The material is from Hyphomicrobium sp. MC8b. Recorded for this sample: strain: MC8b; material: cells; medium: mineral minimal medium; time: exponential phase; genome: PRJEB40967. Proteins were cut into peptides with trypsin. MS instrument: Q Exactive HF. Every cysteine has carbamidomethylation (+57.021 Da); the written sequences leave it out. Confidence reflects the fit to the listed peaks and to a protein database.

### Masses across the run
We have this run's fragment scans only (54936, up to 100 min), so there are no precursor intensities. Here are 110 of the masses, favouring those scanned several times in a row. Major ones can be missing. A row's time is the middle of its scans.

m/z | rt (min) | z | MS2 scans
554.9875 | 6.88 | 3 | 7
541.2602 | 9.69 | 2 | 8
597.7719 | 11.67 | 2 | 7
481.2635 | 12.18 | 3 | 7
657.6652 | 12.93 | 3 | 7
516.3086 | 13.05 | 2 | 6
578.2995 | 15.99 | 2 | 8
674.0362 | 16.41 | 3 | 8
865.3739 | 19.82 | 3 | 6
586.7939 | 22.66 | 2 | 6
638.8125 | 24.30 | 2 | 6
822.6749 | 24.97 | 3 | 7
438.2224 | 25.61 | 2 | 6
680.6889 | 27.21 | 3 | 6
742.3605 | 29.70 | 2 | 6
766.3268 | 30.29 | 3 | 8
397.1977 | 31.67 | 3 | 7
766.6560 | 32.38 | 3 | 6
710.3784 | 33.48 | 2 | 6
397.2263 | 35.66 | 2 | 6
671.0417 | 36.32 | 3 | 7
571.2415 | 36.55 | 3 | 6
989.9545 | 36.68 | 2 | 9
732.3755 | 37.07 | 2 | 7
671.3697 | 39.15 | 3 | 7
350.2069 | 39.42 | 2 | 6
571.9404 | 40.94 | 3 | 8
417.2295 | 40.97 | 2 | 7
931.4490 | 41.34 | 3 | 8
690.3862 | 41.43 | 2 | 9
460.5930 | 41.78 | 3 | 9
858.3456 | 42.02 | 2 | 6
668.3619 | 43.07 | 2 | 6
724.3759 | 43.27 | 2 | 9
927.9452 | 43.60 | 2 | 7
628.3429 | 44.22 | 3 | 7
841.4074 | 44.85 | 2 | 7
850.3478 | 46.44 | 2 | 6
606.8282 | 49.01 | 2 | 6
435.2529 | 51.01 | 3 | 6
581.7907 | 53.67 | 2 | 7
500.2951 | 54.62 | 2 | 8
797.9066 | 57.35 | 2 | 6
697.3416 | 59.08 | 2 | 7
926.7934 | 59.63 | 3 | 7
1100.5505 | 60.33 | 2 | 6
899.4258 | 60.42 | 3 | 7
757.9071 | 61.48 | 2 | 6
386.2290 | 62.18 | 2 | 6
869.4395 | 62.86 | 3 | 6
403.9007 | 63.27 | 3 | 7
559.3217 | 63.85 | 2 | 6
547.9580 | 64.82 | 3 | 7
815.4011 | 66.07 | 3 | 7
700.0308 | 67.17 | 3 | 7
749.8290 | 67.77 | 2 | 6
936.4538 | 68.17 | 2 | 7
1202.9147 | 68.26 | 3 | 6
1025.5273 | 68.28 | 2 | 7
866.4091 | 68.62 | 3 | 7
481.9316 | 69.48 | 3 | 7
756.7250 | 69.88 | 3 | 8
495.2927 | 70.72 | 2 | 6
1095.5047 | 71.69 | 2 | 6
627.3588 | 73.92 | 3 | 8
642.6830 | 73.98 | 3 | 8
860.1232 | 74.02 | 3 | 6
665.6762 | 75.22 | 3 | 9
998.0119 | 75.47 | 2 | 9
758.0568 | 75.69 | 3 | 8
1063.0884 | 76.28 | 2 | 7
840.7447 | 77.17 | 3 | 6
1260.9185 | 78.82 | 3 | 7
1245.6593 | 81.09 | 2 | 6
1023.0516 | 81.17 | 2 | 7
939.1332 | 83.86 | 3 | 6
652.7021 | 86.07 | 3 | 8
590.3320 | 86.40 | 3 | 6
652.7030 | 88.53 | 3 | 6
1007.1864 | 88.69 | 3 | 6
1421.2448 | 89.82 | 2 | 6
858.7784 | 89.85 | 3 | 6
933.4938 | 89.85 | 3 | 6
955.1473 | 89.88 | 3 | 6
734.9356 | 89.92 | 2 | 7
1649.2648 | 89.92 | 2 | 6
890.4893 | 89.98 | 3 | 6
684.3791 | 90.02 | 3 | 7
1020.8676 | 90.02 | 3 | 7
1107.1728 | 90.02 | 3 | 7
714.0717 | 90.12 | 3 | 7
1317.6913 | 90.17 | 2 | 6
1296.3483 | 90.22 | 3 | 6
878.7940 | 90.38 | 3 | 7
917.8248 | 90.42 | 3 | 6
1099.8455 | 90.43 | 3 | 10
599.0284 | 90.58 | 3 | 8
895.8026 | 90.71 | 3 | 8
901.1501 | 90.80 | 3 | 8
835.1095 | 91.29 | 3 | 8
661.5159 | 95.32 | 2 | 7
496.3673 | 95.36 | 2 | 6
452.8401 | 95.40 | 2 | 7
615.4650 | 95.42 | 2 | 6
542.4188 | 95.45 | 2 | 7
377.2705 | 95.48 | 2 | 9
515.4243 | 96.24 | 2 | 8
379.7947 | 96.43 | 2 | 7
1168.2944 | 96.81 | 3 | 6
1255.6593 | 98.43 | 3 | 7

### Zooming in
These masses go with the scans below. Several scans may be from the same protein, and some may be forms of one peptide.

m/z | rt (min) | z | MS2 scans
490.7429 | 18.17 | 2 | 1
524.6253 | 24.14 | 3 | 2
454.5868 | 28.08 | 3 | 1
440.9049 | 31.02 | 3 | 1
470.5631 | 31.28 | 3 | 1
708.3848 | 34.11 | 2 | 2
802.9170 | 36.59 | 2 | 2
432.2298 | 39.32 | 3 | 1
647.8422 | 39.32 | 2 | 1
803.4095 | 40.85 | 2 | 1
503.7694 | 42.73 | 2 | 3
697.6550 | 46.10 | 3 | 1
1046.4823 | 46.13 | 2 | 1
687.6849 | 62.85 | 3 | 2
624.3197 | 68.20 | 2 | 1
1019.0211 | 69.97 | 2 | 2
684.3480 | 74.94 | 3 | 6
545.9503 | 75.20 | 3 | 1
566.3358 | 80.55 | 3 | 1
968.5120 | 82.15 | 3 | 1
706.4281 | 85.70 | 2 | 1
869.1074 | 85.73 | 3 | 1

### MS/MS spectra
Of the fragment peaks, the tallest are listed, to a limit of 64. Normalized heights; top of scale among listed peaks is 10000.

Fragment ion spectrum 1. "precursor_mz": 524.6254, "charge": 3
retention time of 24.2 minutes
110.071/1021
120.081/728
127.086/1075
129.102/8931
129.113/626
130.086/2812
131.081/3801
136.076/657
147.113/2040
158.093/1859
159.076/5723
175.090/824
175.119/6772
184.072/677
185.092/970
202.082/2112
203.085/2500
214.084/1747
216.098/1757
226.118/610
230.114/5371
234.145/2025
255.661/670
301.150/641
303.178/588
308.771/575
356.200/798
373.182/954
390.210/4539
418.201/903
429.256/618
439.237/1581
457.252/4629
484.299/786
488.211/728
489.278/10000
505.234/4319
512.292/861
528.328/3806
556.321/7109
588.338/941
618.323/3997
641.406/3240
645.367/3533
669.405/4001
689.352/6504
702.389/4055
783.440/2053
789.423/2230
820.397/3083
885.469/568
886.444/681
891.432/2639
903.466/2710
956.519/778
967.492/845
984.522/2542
Explained peaks: y1 +R at 175.119; y2 +Q at 303.178; y3 +S at 390.210; y4 +V at 489.278; y6 +GV at 645.367; y7 +G at 702.389; y8 +S at 789.423; y9 +N at 903.466; b3 +RAQ at 356.200; b4 +T at 457.252; b5 +V at 556.321; b6 +L at 669.405; b7 +N at 783.440; b10 +SGG at 984.522; y1-NH3 at 158.093; y3-NH3 at 373.182; y9-NH3 at 886.444; b4-H2O at 439.237; b10-NH3 at 967.492; a1 at 129.113; a4 at 429.256; a5 at 528.328; a6 at 641.406; internal NS-H2O at 184.072; internal NS at 202.082; internal SQ at 216.098; internal AQT at 301.150
Proposed peptide: RAQTVLNSGGVVSQR
Probability correct: 99%
Apparently also in the isolation window: SAAMALSGGER, charge 2, m/z 525.26; its peaks: b2 at 159.076; b3 at 230.114; y4 at 418.201; y5 at 505.234; y6 at 618.323; y8 at 820.397; y9 at 891.432

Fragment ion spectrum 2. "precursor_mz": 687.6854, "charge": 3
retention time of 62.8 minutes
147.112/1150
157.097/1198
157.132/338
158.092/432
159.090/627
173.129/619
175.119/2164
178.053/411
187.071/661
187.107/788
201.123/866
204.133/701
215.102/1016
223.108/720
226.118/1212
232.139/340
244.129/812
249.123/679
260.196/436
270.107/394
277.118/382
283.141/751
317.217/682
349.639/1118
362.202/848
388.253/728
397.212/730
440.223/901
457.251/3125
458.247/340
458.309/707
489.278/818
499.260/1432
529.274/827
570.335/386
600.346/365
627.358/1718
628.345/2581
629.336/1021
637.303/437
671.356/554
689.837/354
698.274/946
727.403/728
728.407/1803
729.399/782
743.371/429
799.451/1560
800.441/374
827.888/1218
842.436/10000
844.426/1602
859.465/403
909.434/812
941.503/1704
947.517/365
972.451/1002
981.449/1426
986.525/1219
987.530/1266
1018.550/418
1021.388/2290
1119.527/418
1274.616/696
Explained peaks: y1 +K at 147.112; y2 +G at 204.133; y4 +SA at 362.202; y5 +H at 499.260; y10 at 972.451; y11 +F at 1119.527; b5 at 529.274; b6 +V at 628.345; b7 +V at 727.403; b8 +D at 842.436; b9 +V at 941.503; b12 +FEG at 1274.616; y2-NH3 at 187.107; a6 at 600.346; b7 M+1 at 728.407
Proposed peptide: GRDVTVVDVFEGVGMHSAGK at M+1
Probability correct: 90%

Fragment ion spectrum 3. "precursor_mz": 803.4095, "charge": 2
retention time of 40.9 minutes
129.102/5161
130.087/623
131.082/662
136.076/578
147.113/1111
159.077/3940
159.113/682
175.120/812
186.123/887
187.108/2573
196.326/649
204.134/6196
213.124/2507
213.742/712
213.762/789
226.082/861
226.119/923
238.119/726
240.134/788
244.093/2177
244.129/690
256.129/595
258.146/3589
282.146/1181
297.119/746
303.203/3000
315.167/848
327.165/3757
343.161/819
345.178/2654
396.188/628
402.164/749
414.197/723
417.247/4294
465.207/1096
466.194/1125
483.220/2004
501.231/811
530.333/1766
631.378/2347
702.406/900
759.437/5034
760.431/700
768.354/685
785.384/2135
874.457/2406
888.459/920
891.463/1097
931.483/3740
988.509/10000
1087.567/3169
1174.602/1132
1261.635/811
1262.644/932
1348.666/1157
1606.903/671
Explained peaks: y1 +K at 147.113; y2 +G at 204.134; y3 +V at 303.203; y4 +N at 417.247; y12 at 1087.567; y13 +S at 1174.602; y14 +S at 1261.635; y15 +S at 1348.666; b2 +TG at 159.077; b3 +V at 258.146; b4 +S at 345.178; y1-H2O at 129.102; y1-NH3 at 130.087; y2-H2O at 186.123; y2-NH3 at 187.108; b3-H2O at 240.134; b4-H2O at 327.165; b5-H2O at 414.197; b6-H2O at 501.231; a2 at 131.082; internal GVS-H2O at 226.119; internal N(deam)GA at 244.093; internal GVS at 244.129; internal TVN at 315.167; internal IGGN(deam) at 343.161; y14 M+1 at 1262.644
Proposed peptide: TGVSSSIGGN(deam)GATVNVGK
Probability correct: 80%

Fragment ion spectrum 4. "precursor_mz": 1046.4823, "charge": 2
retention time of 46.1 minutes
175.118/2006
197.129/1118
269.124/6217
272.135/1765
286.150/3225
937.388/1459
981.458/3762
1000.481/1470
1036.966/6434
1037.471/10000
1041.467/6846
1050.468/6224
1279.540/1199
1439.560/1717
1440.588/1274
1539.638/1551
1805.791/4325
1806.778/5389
Explained peaks: y1 +R at 175.118; y7 at 937.388; y8 +I at 1050.468; y10 +ND at 1279.540; y11 +C at 1439.560; y15 at 1805.791; y16++ +R at 981.458; b2 +ER at 286.150; b9 at 1041.467; y2-NH3 at 272.135; b2-NH3 at 269.124; parent-H2O++ at 1036.966; parent-NH3++ at 1037.471; internal PV at 197.129
Proposed peptide: ERPVAVCNDISCWSQNR at M+1
Probability correct: 90%

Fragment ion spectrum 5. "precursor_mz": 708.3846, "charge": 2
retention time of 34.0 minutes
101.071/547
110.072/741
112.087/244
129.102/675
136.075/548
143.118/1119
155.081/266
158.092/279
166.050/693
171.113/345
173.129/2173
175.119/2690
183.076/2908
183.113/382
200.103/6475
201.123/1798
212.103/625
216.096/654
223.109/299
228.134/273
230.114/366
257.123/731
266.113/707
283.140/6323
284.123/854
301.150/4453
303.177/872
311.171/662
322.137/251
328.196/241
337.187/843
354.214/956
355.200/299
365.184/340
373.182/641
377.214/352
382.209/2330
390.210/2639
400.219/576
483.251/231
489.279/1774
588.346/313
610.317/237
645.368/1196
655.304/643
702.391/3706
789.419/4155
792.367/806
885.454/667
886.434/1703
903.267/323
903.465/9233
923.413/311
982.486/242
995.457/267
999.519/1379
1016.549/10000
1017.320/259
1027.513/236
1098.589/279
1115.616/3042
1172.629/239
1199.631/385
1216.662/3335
Compared with scan 1, this peptide measures about 156.10 Da lighter. The peaks in common include that scan's y1, y2, y3, y4, y6, y7, y8 and y9. Shifted by that mass: scan 1's b3 to 200.103 (b2 here), b4 to 301.150 (b3 here), b5 to 400.219 (b4 here).
Explained peaks: y1 +R at 175.119; y2 +Q at 303.177; y3 +S at 390.210; y4 +V at 489.279; y5 +V at 588.346; y6 +G at 645.368; y7 +G at 702.391; y8 +S at 789.419; y9 +N at 903.465; y10 +L at 1016.549; y11 +V at 1115.616; y12 +T at 1216.662; b2 +AQ at 200.103; b3 +T at 301.150; b4 +V at 400.219; y1-NH3 at 158.092; y3-NH3 at 373.182; y9-H2O at 885.454; y9-NH3 at 886.434; y10-NH3 at 999.519; y11-NH3 at 1098.589; y12-NH3 at 1199.631; b2-NH3 at 183.076; b3-H2O at 283.140; b3-NH3 at 284.123; b4-H2O at 382.209; b6-NH3 at 610.317; internal TV-CO at 173.129; internal TV-H2O at 183.113; internal TV at 201.123; internal QT-H2O at 212.103; internal SQ at 216.096; internal LN at 228.134; internal QT at 230.114; immonium Q at 101.071; immonium R-NH3 at 112.087
Proposed peptide: AQTVLNSGGVVSQR
Probability correct: 99%

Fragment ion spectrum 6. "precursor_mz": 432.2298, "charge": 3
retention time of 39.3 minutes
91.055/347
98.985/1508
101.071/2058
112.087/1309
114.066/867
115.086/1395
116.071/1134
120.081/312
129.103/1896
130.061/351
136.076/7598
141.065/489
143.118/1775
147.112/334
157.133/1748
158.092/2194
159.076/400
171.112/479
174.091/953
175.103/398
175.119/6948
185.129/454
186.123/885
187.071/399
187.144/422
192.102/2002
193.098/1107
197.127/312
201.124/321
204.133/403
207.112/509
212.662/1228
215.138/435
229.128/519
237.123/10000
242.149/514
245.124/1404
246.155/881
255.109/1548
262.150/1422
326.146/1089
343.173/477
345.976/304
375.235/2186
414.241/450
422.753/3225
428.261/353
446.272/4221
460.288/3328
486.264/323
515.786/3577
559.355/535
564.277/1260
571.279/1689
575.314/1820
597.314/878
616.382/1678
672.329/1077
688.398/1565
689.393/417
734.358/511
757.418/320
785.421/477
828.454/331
Explained peaks: y1 +R at 175.119; y2 +A at 246.155; y4 +TL at 460.288; y5 +D at 575.314; y6 +L at 688.398; y7++ +R at 422.753; y9++ +AD at 515.786; y10++ +Y at 597.314; y1-NH3 at 158.092; y2-NH3 at 229.128; y7-NH3++ at 414.241; a2 at 237.123; internal LA-CO at 157.133; internal AD-CO at 159.076; internal LA at 185.129; internal AD at 187.071; internal TL-CO at 187.144; internal TL-H2O at 197.127; internal TL at 215.138; internal ADR at 343.173; internal RLDT at 486.264; immonium R-NH3 at 112.087; immonium Y at 136.076
Proposed peptide: TYADRLDTLAR
Probability correct: 99%

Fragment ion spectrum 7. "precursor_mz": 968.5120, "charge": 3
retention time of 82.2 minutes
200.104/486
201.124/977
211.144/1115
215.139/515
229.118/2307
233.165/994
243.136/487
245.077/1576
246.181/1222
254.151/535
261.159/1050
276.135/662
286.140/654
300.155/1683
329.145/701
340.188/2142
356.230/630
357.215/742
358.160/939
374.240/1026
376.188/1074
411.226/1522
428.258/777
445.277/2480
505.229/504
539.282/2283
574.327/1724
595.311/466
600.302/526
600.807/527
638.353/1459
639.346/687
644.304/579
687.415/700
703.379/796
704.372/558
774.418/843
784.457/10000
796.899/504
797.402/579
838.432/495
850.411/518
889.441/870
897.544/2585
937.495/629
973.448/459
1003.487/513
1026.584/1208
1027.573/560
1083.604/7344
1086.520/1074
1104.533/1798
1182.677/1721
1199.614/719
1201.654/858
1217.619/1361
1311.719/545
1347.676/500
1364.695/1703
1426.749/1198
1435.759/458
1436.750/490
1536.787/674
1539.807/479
Explained peaks: none
Proposed peptide: no confident match

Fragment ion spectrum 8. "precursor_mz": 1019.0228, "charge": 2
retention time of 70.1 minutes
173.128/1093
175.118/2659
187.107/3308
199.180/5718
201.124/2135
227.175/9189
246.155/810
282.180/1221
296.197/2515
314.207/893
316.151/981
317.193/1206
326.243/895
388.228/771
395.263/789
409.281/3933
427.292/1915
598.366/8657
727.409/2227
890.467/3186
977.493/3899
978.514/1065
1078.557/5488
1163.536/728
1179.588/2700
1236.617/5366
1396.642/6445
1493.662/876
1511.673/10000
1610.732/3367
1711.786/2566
Explained peaks: none
Proposed peptide: none found

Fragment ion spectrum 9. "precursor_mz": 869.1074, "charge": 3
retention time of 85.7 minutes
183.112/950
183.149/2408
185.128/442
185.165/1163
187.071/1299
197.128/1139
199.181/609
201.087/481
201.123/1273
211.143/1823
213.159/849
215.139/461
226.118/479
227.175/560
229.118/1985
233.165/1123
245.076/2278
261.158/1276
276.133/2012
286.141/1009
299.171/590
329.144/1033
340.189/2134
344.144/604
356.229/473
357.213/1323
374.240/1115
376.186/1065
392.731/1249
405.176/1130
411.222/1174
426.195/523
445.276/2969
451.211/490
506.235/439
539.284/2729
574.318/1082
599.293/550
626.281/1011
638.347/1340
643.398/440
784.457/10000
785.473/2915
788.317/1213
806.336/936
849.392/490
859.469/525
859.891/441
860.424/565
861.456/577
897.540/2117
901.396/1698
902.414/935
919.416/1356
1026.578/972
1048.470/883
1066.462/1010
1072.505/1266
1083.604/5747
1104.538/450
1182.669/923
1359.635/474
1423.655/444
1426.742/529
Explained peaks: none
Proposed peptide: unknown

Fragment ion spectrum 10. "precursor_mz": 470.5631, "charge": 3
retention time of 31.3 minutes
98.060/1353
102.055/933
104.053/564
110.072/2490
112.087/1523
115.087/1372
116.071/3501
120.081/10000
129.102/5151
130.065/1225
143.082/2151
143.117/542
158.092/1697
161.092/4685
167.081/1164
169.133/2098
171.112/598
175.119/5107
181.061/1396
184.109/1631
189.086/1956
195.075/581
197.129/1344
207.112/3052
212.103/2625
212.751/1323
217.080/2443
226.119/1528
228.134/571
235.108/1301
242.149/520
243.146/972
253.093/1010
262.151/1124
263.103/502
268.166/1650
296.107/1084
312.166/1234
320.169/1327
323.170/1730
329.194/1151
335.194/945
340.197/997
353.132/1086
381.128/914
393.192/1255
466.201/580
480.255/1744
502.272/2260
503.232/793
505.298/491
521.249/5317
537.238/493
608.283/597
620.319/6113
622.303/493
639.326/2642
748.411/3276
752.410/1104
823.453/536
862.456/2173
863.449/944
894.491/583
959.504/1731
Explained peaks: y1 +R at 175.119; y2 +S at 262.151; y3 +M at 393.192; y4 +Q at 521.249; y5 +V at 620.319; y6 +K at 748.411; y7 +N at 862.456; y8 +P at 959.504; y8++ at 480.255; b2 +TS at 189.086; y1-NH3 at 158.092; a2 at 161.092; internal PN-CO at 184.109; internal SF-CO at 207.112; internal PN at 212.103; internal VQ at 228.134; internal SF at 235.108; internal NK at 243.146; internal FD at 263.103; internal PNK at 340.197; immonium M at 104.053; immonium R-NH3 at 112.087; immonium F at 120.081
Proposed peptide: TSFDPNKVQMSR
Probability correct: 90%

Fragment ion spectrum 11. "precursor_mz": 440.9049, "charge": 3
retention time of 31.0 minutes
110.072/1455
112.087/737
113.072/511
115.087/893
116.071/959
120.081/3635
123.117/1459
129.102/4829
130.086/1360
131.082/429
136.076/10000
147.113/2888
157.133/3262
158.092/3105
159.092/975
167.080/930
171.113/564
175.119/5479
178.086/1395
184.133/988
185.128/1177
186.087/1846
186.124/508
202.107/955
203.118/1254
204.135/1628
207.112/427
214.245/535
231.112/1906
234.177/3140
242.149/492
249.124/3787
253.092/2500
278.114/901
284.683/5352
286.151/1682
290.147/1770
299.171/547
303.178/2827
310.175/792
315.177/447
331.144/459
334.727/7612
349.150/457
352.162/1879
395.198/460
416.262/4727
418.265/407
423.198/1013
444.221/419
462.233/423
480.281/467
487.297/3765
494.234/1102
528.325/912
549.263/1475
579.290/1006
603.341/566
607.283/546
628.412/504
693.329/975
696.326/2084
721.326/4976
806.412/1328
Explained peaks: y1 +R at 175.119; y3 +GA at 303.178; y4 +L at 416.262; y5 +A at 487.297; b3 +GTR at 315.177; b3++ at 158.092; b4 +E at 444.221; b5 +Y at 607.283; b6 +N at 721.326; y3-NH3 at 286.151; b6-H2O++ at 352.162; a2 at 131.082; a5 at 579.290; a6 at 693.329; internal ALG at 242.149; internal NIA at 299.171; internal YNIA at 462.233; immonium R-NH3 at 112.087; immonium Y at 136.076
Proposed peptide: GTREYNIALGAR
Probability correct: 99%

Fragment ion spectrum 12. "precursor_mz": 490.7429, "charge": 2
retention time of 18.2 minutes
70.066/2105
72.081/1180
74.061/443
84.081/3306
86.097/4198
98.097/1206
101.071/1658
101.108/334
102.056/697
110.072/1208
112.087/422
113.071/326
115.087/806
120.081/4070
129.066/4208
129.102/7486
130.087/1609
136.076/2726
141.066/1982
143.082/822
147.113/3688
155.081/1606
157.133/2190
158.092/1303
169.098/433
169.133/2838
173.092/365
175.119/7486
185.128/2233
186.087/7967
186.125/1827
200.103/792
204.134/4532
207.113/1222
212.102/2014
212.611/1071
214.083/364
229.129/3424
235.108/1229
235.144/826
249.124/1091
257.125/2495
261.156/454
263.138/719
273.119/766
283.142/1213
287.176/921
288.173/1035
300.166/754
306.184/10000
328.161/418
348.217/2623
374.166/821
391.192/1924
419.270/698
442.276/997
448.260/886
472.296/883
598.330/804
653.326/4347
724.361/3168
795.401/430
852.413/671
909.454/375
Explained peaks: y1 +R at 175.119; y3 +TD at 391.192; y5 +YV at 653.326; y6 +A at 724.361; y7 +A at 795.401; y8 +G at 852.413; b2 +AG at 129.066; b3 +G at 186.087; b4 +A at 257.125; b5 +A at 328.161; y2-NH3 at 273.119; y3-NH3 at 374.166; a2 at 101.071; a3 at 158.092; a4 at 229.129; a5 at 300.166; internal GAA at 200.103; immonium V at 72.081; immonium T at 74.061; immonium R-NH3 at 112.087; immonium Y at 136.076
Proposed peptide: AGGAAYVTDR
Probability correct: 99%

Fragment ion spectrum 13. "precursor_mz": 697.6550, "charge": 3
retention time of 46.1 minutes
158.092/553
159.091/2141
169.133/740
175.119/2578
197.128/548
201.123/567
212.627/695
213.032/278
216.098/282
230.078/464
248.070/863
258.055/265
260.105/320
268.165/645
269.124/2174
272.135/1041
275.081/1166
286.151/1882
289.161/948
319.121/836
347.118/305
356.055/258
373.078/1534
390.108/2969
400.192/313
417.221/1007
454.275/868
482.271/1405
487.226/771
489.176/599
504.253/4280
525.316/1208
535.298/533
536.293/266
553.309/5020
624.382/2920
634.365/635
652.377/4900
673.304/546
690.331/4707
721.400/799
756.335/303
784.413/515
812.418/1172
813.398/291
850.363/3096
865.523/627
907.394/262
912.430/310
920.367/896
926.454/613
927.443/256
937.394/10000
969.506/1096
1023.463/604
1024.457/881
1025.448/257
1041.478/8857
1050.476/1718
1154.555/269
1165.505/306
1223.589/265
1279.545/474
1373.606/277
Explained peaks: y1 +R at 175.119; y2 +N at 289.161; y3 +Q at 417.221; y4 +S at 504.253; y5 +W at 690.331; y6 +C at 850.363; y7 +S at 937.394; y8 +I at 1050.476; y9 +D at 1165.505; y10 +N at 1279.545; b2 +ER at 286.151; b4 +PV at 482.271; b5 +A at 553.309; b6 +V at 652.377; b8 +CN at 926.454; b9 +D at 1041.478; b10 +I at 1154.555; y1-NH3 at 158.092; y2-NH3 at 272.135; y3-NH3 at 400.192; y4-NH3 at 487.226; y5-NH3 at 673.304; y7-NH3 at 920.367; b2-NH3 at 269.124; b5-H2O at 535.298; b6-H2O at 634.365; b9-H2O at 1023.463; b9-NH3 at 1024.457; b11-H2O at 1223.589; a4 at 454.275; a5 at 525.316; a6 at 624.382; internal PV-CO at 169.133; internal PV at 197.128; internal IS at 201.123; internal SQ at 216.098; internal ND at 230.078; internal SC at 248.070; internal VC at 260.105; internal PVA at 268.165; internal CN at 275.081; internal CW-CO at 319.121; internal CW at 347.118; internal CND at 390.108; internal VCND at 489.176; immonium W at 159.091
Proposed peptide: ERPVAVCNDISCWSQNR
Probability correct: 99%

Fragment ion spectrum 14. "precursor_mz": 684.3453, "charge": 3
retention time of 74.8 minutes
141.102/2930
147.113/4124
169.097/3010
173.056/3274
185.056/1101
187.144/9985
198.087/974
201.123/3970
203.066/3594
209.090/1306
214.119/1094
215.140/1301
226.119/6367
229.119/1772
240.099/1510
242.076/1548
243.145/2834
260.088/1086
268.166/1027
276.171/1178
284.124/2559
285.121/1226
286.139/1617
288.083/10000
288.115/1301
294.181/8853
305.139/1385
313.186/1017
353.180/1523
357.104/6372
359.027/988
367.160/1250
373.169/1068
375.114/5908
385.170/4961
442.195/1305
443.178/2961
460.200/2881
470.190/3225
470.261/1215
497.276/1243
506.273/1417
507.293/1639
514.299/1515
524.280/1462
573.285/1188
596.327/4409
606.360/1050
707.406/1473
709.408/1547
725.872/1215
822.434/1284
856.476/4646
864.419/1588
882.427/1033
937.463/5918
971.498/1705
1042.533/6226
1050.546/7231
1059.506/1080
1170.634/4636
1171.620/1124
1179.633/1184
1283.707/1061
Explained peaks: none
Proposed peptide: no confident match

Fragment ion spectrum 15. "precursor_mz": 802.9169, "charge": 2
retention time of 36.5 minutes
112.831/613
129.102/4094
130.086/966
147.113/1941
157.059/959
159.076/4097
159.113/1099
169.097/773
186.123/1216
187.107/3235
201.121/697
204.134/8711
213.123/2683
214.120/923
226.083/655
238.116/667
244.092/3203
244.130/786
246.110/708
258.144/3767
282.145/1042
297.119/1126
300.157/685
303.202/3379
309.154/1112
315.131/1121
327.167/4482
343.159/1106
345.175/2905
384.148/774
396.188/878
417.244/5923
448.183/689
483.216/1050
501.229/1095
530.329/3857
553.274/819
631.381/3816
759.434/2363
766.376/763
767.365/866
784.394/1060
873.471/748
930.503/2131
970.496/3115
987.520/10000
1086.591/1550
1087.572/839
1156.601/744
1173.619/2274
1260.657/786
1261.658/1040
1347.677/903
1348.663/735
Explained peaks: y1 +K at 147.113; y2 +G at 204.134; y3 +V at 303.202; y4 +N at 417.244; y12 at 1086.591; y13 +S at 1173.619; y14 +S at 1260.657; y15 +S at 1347.677; b2 +TG at 159.076; b3 +V at 258.144; b4 +S at 345.175; y1-H2O at 129.102; y1-NH3 at 130.086; y2-H2O at 186.123; y2-NH3 at 187.107; y13-NH3 at 1156.601; b4-H2O at 327.167; b6-H2O at 501.229; internal VN at 214.120; internal GVS at 244.130; y14 M+1 at 1261.658
Proposed peptide: TGVSSSIGGNGATVNVGK
Probability correct: 99%

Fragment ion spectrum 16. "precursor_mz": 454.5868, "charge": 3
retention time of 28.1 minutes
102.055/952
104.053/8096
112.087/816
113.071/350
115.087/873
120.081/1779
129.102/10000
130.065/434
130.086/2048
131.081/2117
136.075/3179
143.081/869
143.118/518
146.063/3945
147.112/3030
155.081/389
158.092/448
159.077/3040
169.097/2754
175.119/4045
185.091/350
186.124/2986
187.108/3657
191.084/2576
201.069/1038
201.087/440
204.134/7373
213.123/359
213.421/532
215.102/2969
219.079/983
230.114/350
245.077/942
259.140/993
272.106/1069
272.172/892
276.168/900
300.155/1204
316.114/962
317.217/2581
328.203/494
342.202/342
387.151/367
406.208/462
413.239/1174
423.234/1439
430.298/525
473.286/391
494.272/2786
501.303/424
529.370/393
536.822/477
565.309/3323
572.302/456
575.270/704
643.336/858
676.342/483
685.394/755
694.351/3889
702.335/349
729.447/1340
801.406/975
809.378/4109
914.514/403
Explained peaks: y1 +K at 147.112; y2 +G at 204.134; y3 +I at 317.217; y4 +I at 430.298; y5 +V at 529.370; y7 +AE at 729.447; y10++ +SGK at 501.303; y11++ +A at 536.822; b2 +MS at 219.079; y1-H2O at 129.102; y1-NH3 at 130.086; y2-H2O at 186.124; y2-NH3 at 187.108; b2-H2O at 201.069; b3-H2O at 272.106; a2 at 191.084; internal SAA at 230.114; internal AEV at 300.155; internal EVI at 342.202; internal AEVI at 413.239; immonium E at 102.055; immonium M at 104.053
Proposed peptide: MSAASGKAEVIIGK
Probability correct: 99%

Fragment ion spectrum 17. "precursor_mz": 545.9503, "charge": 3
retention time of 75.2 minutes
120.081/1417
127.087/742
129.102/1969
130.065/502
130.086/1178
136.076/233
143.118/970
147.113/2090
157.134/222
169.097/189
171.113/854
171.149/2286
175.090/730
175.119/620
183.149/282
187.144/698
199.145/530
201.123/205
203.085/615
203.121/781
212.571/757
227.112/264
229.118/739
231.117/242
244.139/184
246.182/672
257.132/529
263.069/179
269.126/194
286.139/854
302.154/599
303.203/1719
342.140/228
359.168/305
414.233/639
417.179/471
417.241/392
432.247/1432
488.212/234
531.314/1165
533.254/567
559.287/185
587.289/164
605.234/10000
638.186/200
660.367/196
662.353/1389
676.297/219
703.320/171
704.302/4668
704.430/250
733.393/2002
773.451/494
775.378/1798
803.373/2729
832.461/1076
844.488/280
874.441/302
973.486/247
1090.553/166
Explained peaks: y1 +K at 147.113; y2 +V at 246.182; y3 +G at 303.203; y4 +E at 432.247; y5 +V at 531.314; y6 +M at 662.353; y7 +A at 733.393; y8 +V at 832.461; b5 at 605.234; b6 +V at 704.302; b7 +V at 803.373; b9 +VA at 973.486; y1-H2O at 129.102; y1-NH3 at 130.086; y4-H2O at 414.233; a7 at 775.378; internal VA-CO at 143.118; internal VA at 171.113; internal VV-CO at 171.149; internal AM-CO at 175.090; internal VV at 199.145; internal VE-CO at 201.123; internal AM at 203.085; internal MV-CO at 203.121; internal VE at 229.118; internal MV at 231.117; internal DM(ox) at 263.069; internal VEG at 286.139; internal VAM at 302.154; internal MVEG at 417.179
Proposed peptide: ARDM(ox)DVVVAMVEGVK at M+1
Probability correct: 99%

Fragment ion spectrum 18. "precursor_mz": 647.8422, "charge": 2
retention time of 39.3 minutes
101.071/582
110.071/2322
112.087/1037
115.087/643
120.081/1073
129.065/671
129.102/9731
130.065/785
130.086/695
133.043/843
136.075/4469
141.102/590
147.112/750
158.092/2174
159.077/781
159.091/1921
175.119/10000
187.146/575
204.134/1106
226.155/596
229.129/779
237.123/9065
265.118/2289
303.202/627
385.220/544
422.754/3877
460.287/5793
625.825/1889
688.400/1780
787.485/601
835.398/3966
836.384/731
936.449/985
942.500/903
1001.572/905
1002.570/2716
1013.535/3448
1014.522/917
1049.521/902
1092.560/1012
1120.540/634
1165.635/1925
Same neutral mass as scan 6, in a different charge state and at about the same time. Shared peaks include scan 6's y1, y4, y6 and y7++.
Explained peaks: y1 +R at 175.119; y4 +TLA at 460.287; y6 +LD at 688.400; y7++ +R at 422.754; b2 +TY at 265.118; b7 at 835.398; b8 +T at 936.449; b9 +L at 1049.521; y1-NH3 at 158.092; y2-NH3 at 229.129; y8-NH3 at 942.500; y9-NH3 at 1013.535; a2 at 237.123; internal DRL at 385.220; immonium R-NH3 at 112.087; immonium Y at 136.075
Proposed peptide: TYADRLDTLAR
Probability correct: 99%

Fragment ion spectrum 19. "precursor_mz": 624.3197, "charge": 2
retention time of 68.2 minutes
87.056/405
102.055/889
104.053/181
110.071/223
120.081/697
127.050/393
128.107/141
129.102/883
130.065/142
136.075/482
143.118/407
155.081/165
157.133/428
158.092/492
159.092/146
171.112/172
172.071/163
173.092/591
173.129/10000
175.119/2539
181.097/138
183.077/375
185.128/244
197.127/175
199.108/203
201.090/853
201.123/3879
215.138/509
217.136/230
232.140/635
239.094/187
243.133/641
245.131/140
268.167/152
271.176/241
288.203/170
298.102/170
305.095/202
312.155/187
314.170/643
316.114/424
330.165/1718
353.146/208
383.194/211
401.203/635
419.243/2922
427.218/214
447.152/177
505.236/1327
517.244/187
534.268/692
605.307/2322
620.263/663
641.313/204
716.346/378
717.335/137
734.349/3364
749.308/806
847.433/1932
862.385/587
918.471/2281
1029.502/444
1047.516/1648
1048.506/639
Explained peaks: y1 +R at 175.119; y2 +I at 288.203; y3 +M at 419.243; y4 +D at 534.268; y5 +A at 605.307; y6 +E at 734.349; y7 +I at 847.433; y8 +A at 918.471; y9 +E at 1047.516; b2 +SL at 201.123; b3 +E at 330.165; b4 +A at 401.203; y1-NH3 at 158.092; y2-NH3 at 271.176; y4-NH3 at 517.244; y6-H2O at 716.346; y9-H2O at 1029.502; b3-H2O at 312.155; b4-H2O at 383.194; a2 at 173.129; internal AI-CO at 157.133; internal AI at 185.128; internal LE-CO at 215.138; internal MI-CO at 217.136; internal LE at 243.133; internal MI at 245.131; internal EAD-H2O at 298.102; internal LEA at 314.170; internal EAD at 316.114; internal EADM at 447.152; immonium E at 102.055; immonium M at 104.053
Proposed peptide: SLEAIEADMIR
Probability correct: 99%

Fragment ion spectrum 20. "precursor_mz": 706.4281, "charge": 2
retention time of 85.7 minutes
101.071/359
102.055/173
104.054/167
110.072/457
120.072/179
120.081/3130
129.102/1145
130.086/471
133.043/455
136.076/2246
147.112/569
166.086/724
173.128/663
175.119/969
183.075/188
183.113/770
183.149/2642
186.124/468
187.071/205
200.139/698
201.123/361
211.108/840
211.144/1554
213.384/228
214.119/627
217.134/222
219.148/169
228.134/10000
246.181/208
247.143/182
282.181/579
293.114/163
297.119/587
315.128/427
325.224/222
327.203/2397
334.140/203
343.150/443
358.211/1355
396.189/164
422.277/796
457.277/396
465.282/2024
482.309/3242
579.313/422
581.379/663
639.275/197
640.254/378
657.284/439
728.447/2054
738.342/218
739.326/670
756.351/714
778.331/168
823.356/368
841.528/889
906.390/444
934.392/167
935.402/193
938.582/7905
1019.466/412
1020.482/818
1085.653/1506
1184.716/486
Explained peaks: y1 +R at 175.119; y4 +PPL at 482.309; y5 +V at 581.379; y6 +F at 728.447; y7 +I at 841.528; y8 +P at 938.582; y9 +F at 1085.653; y10 +V at 1184.716; b2 +LN at 228.134; b3 +V at 327.203; y4-NH3 at 465.282; b2-NH3 at 211.108; a2 at 200.139; internal PI-CO at 183.149; internal NV-CO at 186.124; internal PI at 211.144; internal NV at 214.119; internal VF-CO at 219.148; internal VF at 247.143; internal FPI at 358.211; immonium F at 120.081
Proposed peptide: LNVFPIFVPPLR
Probability correct: 99%

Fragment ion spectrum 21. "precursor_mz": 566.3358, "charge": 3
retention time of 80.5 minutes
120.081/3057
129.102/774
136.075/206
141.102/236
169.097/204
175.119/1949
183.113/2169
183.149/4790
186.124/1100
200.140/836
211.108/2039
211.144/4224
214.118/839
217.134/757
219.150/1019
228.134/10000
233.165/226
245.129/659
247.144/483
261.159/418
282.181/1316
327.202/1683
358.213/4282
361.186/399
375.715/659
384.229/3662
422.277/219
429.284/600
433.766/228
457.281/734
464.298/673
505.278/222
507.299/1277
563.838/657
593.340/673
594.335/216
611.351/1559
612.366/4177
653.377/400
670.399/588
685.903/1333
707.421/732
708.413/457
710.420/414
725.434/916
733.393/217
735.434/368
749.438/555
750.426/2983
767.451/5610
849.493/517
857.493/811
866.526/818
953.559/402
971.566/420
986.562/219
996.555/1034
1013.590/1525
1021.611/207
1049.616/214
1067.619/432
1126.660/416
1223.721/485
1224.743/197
Compared with scan 20, this peptide measures about 285.14 Da heavier. Recurring here: that scan's b2, b3 and y1. Moved by the same mass: that scan's y4 to 767.451 (y6 here), y5 to 866.526 (y7 here), y6 to 1013.590 (y8 here), y8 to 1223.721 (y10 here).
Explained peaks: y1 +R at 175.119; y5 at 670.399; y6 +P at 767.451; y6++ at 384.229; y7 +V at 866.526; y7++ at 433.766; y8 +F at 1013.590; y8++ at 507.299; y9++ +I at 563.838; y10 +P at 1223.721; y10++ at 612.366; y11++ +F at 685.903; y12++ +V at 735.434; b2 +LN at 228.134; b3 +V at 327.202; y5-NH3 at 653.377; y6-H2O at 749.438; y6-NH3 at 750.426; y6-NH3++ at 375.715; y7-NH3 at 849.493; y8-NH3 at 996.555; b2-NH3 at 211.108; a2 at 200.140; internal PI-CO at 183.149; internal NV-CO at 186.124; internal PI at 211.144; internal NV at 214.118; internal FP-CO at 217.134; internal VF-CO at 219.150; internal IF-CO at 233.165; internal FP at 245.129; internal VF at 247.144; internal IF at 261.159; internal FPI at 358.213; internal NVF at 361.186; internal VFPI at 457.281; internal PPLR at 464.298; internal FPIF at 505.278; internal PPLRE at 593.340; immonium F at 120.081
Proposed peptide: LNVFPIFVPPLRER
Probability correct: 99%

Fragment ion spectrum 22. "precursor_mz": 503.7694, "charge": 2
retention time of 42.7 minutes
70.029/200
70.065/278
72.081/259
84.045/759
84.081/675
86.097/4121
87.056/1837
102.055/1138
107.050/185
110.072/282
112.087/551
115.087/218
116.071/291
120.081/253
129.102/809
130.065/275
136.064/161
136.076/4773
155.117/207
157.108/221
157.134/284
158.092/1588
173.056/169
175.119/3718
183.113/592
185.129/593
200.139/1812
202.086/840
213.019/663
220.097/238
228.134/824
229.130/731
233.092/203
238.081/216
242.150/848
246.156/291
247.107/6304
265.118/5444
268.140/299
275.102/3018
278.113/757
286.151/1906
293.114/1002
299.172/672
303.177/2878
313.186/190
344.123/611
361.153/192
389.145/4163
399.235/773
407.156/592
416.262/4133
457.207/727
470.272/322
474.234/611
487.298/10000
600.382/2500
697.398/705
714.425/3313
Against scan 11, this peptide measures about 314.17 Da lighter. Shared peaks include scan 11's y1, y3, y4 and y5. Moved by the same mass: that scan's b5 to 293.114 (b2 here), b6 to 407.156 (b3 here).
Explained peaks: y1 +R at 175.119; y2 +A at 246.156; y3 +G at 303.177; y4 +L at 416.262; y5 +A at 487.298; y6 +I at 600.382; y7 +N at 714.425; b2 +EY at 293.114; b3 +N at 407.156; y1-H2O at 157.108; y1-NH3 at 158.092; y2-NH3 at 229.130; y3-NH3 at 286.151; y4-NH3 at 399.235; y5-NH3 at 470.272; y7-NH3 at 697.398; b2-H2O at 275.102; b3-H2O at 389.145; a1 at 102.055; a2 at 265.118; internal IA-CO at 157.134; internal IA at 185.129; internal NI-CO at 200.139; internal NI at 228.134; internal ALG at 242.150; internal YN at 278.113; internal NIA at 299.172; internal ALGA at 313.186; immonium E-H2O at 84.045; immonium L/I at 86.097; immonium N at 87.056; immonium R-NH3 at 112.087; immonium Y at 136.076
Proposed peptide: EYNIALGAR
Probability correct: 99%

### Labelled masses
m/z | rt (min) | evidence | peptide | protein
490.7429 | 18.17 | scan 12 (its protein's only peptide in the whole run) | AGGAAYVTDR | Amino acid transporter (A0A1I7MZQ6) (rests on one peptide)
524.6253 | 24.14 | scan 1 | RAQTVLNSGGVVSQR | pal
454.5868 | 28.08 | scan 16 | MSAASGKAEVIIGK | -
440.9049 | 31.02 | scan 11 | GTREYNIALGAR | pal
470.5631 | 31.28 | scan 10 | TSFDPNKVQMSR | bioB
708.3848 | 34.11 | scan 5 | AQTVLNSGGVVSQR | pal
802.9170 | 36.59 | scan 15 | TGVSSSIGGNGATVNVGK | -
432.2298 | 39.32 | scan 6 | TYADRLDTLAR | bioB
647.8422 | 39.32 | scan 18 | TYADRLDTLAR | bioB
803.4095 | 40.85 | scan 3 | TGVSSSIGGN(deam)GATVNVGK (uncertain) | -
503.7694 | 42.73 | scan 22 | EYNIALGAR | pal
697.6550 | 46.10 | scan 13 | ERPVAVCNDISCWSQNR | pal
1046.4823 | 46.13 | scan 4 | ERPVAVCNDISCWSQNR at M+1 | pal
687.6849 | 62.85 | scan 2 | GRDVTVVDVFEGVGMHSAGK at M+1 | -
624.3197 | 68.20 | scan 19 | SLEAIEADMIR | DNA-binding transcriptional regulator NtrC (A0A1I7MWT9)
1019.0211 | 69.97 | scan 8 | unknown | -
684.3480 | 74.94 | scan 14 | unknown | -
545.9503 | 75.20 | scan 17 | ARDM(ox)DVVVAMVEGVK at M+1 | bioB
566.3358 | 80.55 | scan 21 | LNVFPIFVPPLRER | DNA-binding transcriptional regulator NtrC (A0A1I7MWT9)
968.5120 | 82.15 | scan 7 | unknown | -
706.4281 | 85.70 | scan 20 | LNVFPIFVPPLR | DNA-binding transcriptional regulator NtrC (A0A1I7MWT9)
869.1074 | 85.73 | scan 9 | unknown | -

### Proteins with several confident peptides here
- Scans 1, 4, 5, 11, 13 and 22: 5 peptides of Peptidoglycan-associated lipoprotein (pal, N0BFB4, Hyphomicrobium denitrificans). These scans cover residues 102-113 and 140-171 of its 171 residues.
- Scans 6, 10, 17 and 18: 3 peptides of Biotin synthase (bioB, A0A1I7NS66, Hyphomicrobium facile). These scans cover residues 50-61, 124-138 and 186-196 of its 354 residues.
- Scans 19, 20 and 21: 3 peptides of DNA-binding transcriptional regulator NtrC (SAMN04488557_0609, A0A1I7MWT9, Hyphomicrobium facile). These scans cover residues 307-320 and 454-464 of its 502 residues.